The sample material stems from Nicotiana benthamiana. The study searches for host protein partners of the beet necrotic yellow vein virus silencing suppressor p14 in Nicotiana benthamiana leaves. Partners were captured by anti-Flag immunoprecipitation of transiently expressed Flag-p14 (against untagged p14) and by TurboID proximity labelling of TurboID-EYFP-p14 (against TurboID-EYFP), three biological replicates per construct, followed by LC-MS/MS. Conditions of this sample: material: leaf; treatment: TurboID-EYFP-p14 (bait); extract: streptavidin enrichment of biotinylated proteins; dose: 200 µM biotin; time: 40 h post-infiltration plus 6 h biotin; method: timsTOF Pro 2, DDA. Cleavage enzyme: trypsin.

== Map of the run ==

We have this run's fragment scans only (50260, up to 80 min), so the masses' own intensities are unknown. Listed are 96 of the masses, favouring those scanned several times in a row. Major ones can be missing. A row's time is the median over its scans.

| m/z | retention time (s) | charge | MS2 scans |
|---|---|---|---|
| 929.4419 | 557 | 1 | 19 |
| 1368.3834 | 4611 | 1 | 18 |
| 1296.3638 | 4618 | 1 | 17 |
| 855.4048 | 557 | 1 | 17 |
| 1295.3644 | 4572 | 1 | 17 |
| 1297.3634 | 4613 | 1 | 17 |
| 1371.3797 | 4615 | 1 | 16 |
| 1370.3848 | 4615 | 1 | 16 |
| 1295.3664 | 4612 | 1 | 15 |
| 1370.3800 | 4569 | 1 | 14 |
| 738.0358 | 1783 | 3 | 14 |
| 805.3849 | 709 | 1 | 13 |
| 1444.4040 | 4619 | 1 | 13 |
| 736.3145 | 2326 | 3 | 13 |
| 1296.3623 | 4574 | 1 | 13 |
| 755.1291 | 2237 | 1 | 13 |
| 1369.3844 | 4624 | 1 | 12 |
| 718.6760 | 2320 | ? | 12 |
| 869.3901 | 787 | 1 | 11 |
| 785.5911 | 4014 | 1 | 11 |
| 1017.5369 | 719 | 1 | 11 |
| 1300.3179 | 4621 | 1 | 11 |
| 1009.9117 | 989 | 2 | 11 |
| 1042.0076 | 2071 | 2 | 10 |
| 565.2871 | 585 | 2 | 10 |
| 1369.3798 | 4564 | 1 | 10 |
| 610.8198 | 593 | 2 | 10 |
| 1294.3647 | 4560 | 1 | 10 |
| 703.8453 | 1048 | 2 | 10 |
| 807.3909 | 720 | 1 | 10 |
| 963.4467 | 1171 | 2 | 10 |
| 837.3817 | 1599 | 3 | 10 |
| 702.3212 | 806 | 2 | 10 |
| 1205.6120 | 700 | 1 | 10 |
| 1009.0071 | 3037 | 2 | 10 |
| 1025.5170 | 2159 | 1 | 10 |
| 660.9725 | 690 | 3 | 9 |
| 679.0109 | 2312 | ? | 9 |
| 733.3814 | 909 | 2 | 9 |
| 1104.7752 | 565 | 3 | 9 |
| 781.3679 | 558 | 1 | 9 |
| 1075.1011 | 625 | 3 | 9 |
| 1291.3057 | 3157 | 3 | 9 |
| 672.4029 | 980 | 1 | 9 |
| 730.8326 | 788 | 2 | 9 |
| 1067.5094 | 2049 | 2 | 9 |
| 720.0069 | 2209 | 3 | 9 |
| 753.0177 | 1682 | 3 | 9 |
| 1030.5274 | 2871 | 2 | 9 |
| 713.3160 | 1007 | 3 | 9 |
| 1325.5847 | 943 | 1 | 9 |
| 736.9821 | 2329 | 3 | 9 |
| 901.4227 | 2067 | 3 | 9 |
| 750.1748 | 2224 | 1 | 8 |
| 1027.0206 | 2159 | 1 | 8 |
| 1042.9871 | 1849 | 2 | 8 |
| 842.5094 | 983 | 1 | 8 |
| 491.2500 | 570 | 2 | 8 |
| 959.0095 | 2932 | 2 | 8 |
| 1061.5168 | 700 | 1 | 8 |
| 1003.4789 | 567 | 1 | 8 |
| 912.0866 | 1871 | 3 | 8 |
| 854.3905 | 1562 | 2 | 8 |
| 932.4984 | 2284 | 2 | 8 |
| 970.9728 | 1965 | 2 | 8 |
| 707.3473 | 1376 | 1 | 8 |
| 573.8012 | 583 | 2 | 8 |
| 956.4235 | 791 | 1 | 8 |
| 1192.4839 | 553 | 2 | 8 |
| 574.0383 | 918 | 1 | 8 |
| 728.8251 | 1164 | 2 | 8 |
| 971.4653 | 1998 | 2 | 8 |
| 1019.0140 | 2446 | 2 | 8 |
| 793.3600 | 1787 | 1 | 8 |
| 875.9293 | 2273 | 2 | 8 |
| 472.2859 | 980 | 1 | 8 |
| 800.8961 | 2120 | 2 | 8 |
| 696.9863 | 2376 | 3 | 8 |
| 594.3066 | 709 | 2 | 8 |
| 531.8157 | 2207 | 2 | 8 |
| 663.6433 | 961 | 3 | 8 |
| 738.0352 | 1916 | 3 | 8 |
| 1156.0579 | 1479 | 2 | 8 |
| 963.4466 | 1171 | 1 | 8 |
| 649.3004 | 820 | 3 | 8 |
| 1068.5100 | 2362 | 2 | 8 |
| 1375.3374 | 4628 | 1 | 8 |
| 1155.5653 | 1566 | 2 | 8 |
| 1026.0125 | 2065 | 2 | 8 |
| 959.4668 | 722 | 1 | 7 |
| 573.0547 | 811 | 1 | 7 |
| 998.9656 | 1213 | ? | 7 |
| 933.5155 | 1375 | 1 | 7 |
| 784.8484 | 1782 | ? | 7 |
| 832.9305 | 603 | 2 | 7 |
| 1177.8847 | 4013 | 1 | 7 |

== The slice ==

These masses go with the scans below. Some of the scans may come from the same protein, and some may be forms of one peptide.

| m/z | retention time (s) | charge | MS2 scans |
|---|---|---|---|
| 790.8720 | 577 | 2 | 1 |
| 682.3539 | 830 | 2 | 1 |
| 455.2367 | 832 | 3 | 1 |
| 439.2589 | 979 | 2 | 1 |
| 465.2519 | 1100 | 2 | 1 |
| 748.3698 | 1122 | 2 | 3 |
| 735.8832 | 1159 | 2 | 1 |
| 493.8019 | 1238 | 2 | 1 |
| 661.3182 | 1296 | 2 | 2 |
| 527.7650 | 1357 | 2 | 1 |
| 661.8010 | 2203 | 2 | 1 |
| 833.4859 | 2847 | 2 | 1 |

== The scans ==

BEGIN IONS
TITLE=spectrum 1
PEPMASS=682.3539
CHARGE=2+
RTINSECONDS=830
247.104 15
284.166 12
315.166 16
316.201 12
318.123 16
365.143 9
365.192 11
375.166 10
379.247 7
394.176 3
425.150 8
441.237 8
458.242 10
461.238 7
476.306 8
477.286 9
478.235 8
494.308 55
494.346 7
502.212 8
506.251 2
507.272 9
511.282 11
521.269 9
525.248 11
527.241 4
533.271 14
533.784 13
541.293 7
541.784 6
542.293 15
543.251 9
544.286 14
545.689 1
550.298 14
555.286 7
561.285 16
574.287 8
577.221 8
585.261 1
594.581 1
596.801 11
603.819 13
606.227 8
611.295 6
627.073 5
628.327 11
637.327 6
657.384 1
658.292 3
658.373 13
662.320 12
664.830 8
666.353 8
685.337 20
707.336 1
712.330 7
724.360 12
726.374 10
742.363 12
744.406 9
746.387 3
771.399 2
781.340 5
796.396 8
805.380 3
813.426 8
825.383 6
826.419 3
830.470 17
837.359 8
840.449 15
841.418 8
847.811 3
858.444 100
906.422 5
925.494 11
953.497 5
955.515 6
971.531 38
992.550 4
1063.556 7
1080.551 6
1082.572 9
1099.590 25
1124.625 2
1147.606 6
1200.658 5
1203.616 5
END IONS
Likeliest peptide: YTQLNSYPLHK
Estimated probability: 99%
Protein: Pre-mRNA-processing factor 19 (LOC104225737, A0A1U7WF77, Nicotiana sylvestris)
What each peak is: y7 (858.444), y4 (494.308), y8 (971.531), y9 (1099.590), internal LNS (315.166), b2-H2O (247.104), y7-H2O (840.449), y9++ (550.298), b3-H2O (375.166), y9-NH3 (1082.572), internal NSY (365.143), y4-NH3 (477.286), y6 (744.406), y7-NH3 (841.418), y3-H2O (379.247), internal SYPL (461.238), y9-H2O++ (541.293), b9 (1080.551), y9-NH3++ (541.784), y10 (1200.658), b6 (707.336), y5 (657.384)

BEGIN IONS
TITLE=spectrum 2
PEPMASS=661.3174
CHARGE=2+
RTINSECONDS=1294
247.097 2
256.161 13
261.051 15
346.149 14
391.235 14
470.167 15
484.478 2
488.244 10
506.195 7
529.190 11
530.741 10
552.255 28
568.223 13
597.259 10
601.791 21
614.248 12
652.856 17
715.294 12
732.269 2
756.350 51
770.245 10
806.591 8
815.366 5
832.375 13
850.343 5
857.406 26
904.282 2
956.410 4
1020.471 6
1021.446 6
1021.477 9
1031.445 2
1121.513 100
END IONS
Likeliest peptide: TVTYTSDYFPK
Estimated probability: 99%
Protein: glutamate--tRNA ligase (LOC104240944, A0A1U7XT83, Nicotiana sylvestris)
What each peak is: y9 (1121.513), y9-H2O++ (552.255), y7 (857.406), y10-H2O++ (601.791), y3 (391.235), y8 (1020.471)

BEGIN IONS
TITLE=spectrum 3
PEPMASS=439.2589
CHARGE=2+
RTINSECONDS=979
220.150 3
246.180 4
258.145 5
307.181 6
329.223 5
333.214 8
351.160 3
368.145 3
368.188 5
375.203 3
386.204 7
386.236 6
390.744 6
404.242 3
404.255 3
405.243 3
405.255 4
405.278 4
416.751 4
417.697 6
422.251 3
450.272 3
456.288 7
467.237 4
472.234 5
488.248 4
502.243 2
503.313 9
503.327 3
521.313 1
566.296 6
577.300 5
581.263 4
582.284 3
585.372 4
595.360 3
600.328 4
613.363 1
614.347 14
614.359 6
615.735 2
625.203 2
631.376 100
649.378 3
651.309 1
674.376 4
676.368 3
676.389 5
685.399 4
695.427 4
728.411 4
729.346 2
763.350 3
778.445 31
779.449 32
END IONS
Likeliest peptide: VFQVASVK
Estimated probability: 99%
Protein: Pre-mRNA-processing factor 19 (LOC104225737, A0A1U7WF77, Nicotiana sylvestris)
What each peak is: y6 (631.376), y7 iso1 (779.449), y7 (778.445), y6-NH3 (614.347), y5 (503.313), y3 (333.214), internal QVAS (386.204), y6-H2O++ (307.181), y4-H2O (386.236), internal VAS (258.145), y2 (246.180), y4 (404.255), b3 (375.203), y6-H2O (613.363)

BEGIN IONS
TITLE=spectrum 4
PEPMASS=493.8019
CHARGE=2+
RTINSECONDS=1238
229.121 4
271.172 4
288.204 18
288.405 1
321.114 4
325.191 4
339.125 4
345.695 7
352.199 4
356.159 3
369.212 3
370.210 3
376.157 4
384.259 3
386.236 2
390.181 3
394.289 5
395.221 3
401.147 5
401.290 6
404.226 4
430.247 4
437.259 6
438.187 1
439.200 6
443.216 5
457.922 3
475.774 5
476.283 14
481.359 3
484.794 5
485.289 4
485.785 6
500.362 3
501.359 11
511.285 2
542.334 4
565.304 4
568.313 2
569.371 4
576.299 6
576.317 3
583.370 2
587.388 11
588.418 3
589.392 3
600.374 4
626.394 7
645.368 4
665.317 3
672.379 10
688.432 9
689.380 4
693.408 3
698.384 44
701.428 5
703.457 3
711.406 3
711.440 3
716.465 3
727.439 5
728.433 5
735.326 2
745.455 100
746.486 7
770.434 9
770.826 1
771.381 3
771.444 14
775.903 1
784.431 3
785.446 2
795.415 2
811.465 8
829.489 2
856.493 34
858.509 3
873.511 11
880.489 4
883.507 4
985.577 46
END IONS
Likeliest peptide: LQGTSVLLR
Estimated probability: 99%
Protein: glutamate--tRNA ligase (LOC104240944, A0A1U7XT83, Nicotiana sylvestris)
What each peak is: y7 (745.455), y8-NH3 (856.493), y2 (288.204), y5 (587.388), y8 (873.511), y6 (688.432), y8++ (437.259), y3 (401.290), y7-H2O (727.439), y7-NH3 (728.433), precursor-H2O++ (484.794), precursor-NH3++ (485.289), y5-H2O (569.371), a3 (271.172), y4 (500.362), y3-NH3 (384.259), b6-H2O (568.313)

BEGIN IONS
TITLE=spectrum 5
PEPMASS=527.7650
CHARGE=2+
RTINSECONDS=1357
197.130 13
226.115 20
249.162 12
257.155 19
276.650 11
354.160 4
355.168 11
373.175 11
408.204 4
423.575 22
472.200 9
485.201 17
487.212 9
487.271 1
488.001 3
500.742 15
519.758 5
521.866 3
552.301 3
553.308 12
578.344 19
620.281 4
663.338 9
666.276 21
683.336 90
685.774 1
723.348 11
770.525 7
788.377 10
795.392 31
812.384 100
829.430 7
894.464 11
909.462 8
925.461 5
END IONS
Likeliest peptide: ELEMYLEK
Estimated probability: 80%
Protein: Zinc finger CCCH domain-containing protein 13 isoform X1 (LOC104245861, A0A1U7Y6Y5, Nicotiana sylvestris), if the peptide is right
What each peak is: y6 (812.384), y5 (683.336), b5 (666.276), b4-H2O (485.201), y4++ (276.650), y7 (925.461), b3-H2O (354.160), y4 (552.301)

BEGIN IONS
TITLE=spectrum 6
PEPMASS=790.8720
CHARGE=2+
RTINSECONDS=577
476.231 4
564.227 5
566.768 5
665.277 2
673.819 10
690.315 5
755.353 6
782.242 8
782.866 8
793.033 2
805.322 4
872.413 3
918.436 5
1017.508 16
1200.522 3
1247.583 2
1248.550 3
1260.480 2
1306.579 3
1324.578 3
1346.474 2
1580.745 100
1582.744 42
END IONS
Likeliest peptide: AYVDDTPREQMQK
Estimated probability: 99%
Protein: glutamate--tRNA ligase (LOC104240944, A0A1U7XT83, Nicotiana sylvestris)
What each peak is: precursor (1580.745), y8 (1017.508), y11++ (673.819), y12++ (755.353), b8 (918.436), y9++ (566.768), b5 (564.227), b11 (1306.579), y10 (1247.583), b6 (665.277)

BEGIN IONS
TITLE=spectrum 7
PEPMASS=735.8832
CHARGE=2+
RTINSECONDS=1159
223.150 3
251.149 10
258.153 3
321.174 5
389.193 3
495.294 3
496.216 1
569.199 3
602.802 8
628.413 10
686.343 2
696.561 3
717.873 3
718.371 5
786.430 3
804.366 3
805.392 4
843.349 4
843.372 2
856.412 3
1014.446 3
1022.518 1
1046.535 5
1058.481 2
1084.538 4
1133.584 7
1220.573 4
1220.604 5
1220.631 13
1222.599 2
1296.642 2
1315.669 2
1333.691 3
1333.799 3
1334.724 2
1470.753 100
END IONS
Likeliest peptide: HLSSSSEDVLQLR
Estimated probability: 99%
Protein: Zinc finger CCCH domain-containing protein 13 isoform X1 (LOC104245861, A0A1U7Y6Y5, Nicotiana sylvestris)
What each peak is: precursor (1470.753), y5 (628.413), b2 (251.149), y10 (1133.584), y9 (1046.535), y11 (1220.604), b8 (843.349), y12 (1333.691), b12 (1296.642), y12-H2O (1315.669)

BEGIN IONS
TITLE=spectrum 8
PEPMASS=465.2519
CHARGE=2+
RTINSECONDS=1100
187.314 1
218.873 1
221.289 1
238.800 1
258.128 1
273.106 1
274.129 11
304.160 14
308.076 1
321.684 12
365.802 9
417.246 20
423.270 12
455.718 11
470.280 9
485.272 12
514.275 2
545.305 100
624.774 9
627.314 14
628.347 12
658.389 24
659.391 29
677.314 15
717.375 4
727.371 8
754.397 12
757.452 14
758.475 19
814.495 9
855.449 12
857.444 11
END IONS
Likeliest peptide: GDVLQLER
Estimated probability: 99%
Protein: glutamate--tRNA ligase (LOC104240944, A0A1U7XT83, Nicotiana sylvestris)
What each peak is: y4 (545.305), y5 (658.389), y3 (417.246), y6 (757.452), y2 (304.160)

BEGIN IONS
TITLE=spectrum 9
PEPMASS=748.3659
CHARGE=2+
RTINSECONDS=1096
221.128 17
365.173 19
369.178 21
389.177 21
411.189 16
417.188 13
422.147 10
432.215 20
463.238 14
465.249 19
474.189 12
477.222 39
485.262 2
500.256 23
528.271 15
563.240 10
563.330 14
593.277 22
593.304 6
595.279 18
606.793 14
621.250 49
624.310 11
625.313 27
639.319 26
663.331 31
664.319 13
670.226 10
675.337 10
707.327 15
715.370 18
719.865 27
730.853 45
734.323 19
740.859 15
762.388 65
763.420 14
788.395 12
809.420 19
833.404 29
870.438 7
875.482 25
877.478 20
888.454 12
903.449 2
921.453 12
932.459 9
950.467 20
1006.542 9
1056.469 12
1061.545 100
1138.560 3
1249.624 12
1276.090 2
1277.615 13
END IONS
Likeliest peptide: FASEGELVVSGSADK
Estimated probability: 99%
Protein: Pre-mRNA-processing factor 19 (LOC104225737, A0A1U7WF77, Nicotiana sylvestris)
What each peak is: y11 (1061.545), y8 (762.388), b6 (621.250), y5 (477.222), y7 (663.331), b8 (833.404), y13++ (639.319), y9 (875.482), b7 (734.323), y13 (1277.615), b5-H2O (474.189), b9 (932.459)

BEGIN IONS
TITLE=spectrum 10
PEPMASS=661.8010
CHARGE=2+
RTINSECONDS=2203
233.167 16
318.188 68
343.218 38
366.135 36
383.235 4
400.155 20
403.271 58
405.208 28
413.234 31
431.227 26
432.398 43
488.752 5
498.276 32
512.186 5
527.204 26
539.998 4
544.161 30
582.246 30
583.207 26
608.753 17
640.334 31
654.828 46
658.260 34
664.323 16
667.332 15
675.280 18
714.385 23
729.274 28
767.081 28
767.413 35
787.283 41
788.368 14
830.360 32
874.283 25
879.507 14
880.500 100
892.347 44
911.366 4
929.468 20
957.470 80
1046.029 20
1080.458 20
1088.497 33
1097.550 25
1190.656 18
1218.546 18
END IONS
Likeliest peptide: IFGLPGEDQMES
Estimated probability: 90%
Protein: Pre-mRNA-processing factor 19 (LOC104225737, A0A1U7WF77, Nicotiana sylvestris)
What each peak is: b9 (957.470), y8 (892.347), y3 (366.135), b7 (714.385), a2 (233.167)

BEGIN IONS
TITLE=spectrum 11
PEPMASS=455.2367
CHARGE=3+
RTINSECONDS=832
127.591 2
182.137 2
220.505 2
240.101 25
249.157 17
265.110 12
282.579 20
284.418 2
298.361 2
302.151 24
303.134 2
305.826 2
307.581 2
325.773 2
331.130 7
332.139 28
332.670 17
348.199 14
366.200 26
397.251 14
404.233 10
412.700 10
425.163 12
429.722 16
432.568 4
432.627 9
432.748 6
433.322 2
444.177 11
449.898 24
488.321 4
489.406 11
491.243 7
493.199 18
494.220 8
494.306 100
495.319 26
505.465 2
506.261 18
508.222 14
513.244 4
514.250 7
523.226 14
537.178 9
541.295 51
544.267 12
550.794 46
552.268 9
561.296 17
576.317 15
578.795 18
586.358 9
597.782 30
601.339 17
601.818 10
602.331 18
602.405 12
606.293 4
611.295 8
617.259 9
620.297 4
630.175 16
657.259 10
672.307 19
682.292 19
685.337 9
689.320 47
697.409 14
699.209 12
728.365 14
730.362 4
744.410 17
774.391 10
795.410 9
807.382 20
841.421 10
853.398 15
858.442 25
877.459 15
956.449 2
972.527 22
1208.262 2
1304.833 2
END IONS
The same neutral mass as scan 1, in a different charge state and at about the same time. Shared peaks include scan 1's y4, y6 and y7.
Likeliest peptide: YTQLNSYPLHK
Estimated probability: 85%
Protein: Pre-mRNA-processing factor 19 (LOC104225737, A0A1U7WF77, Nicotiana sylvestris)
What each peak is: y4 (494.306), y9-H2O++ (541.295), b6-H2O (689.320), y7 (858.442), b4 (506.261), y6 (744.410), y7++ (429.722), internal PLH (348.199), y3 (397.251), y7-NH3 (841.421), b5 (620.297)

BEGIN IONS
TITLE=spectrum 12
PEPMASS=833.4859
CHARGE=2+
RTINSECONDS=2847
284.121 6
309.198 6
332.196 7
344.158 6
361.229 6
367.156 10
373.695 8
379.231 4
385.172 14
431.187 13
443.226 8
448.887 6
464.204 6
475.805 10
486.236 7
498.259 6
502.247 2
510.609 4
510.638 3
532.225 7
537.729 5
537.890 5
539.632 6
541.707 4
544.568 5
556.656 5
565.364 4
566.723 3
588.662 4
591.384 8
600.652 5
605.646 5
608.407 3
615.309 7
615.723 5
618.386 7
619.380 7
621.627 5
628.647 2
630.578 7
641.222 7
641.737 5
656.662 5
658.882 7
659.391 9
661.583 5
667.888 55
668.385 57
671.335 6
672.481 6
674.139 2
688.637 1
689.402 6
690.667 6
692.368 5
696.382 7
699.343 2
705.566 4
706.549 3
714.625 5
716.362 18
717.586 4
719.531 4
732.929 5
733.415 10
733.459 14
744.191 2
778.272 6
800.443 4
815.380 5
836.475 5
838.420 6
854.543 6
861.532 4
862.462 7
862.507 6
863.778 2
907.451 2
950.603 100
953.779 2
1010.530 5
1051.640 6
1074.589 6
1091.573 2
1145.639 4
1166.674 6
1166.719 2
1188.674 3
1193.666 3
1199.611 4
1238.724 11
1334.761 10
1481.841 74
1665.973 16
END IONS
Likeliest peptide: LAFPADTPPLAVIAAAK
Estimated probability: 90%
Protein: glutamate--tRNA ligase (LOC104240944, A0A1U7XT83, Nicotiana sylvestris)
What each peak is: y10 (950.603), y15 (1481.841), y14++ iso1 (668.385), y14++ (667.888), b7 (716.362), internal PADT (385.172), y14 (1334.761), y10++ (475.805), internal PPLAVI (591.384), y14-H2O++ (658.882), b3 (332.196), b6 (615.309), y11 (1051.640), y12 (1166.674), internal PPLA (379.231), b12 (1193.666)

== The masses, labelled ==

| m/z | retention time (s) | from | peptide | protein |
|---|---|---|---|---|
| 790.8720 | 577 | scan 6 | AYVDDTPREQMQK | glutamate--tRNA ligase (A0A1U7XT83) |
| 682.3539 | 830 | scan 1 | YTQLNSYPLHK | Pre-mRNA-processing factor 19 (A0A1U7WF77) |
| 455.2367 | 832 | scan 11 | YTQLNSYPLHK | Pre-mRNA-processing factor 19 (A0A1U7WF77) |
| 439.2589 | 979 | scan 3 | VFQVASVK | Pre-mRNA-processing factor 19 (A0A1U7WF77) |
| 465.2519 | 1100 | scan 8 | GDVLQLER | glutamate--tRNA ligase (A0A1U7XT83) |
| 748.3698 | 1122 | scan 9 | FASEGELVVSGSADK | Pre-mRNA-processing factor 19 (A0A1U7WF77) |
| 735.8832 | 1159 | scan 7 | HLSSSSEDVLQLR | Zinc finger CCCH domain-containing protein 13 isoform X1 (A0A1U7Y6Y5) |
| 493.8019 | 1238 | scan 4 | LQGTSVLLR | glutamate--tRNA ligase (A0A1U7XT83) |
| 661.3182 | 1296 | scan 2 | TVTYTSDYFPK | glutamate--tRNA ligase (A0A1U7XT83) |
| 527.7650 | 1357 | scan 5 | ELEMYLEK (uncertain) | Zinc finger CCCH domain-containing protein 13 isoform X1 (A0A1U7Y6Y5), if the peptide is right |
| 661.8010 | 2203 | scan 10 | IFGLPGEDQMES | Pre-mRNA-processing factor 19 (A0A1U7WF77) |
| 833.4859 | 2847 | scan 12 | LAFPADTPPLAVIAAAK | glutamate--tRNA ligase (A0A1U7XT83) |

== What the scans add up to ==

- Scans 1, 3, 9, 10 and 11: 4 peptides of Pre-mRNA-processing factor 19 (LOC104225737, A0A1U7WF77, Nicotiana sylvestris). These scans cover residues 209-219, 272-286, 462-469 and 510-521 of its 521 residues.
- Scans 2, 4, 6, 8 and 12: 5 peptides of glutamate--tRNA ligase (LOC104240944, A0A1U7XT83, Nicotiana sylvestris). These scans cover residues 5-21, 49-57, 291-301, 315-327 and 693-700 of its 741 residues.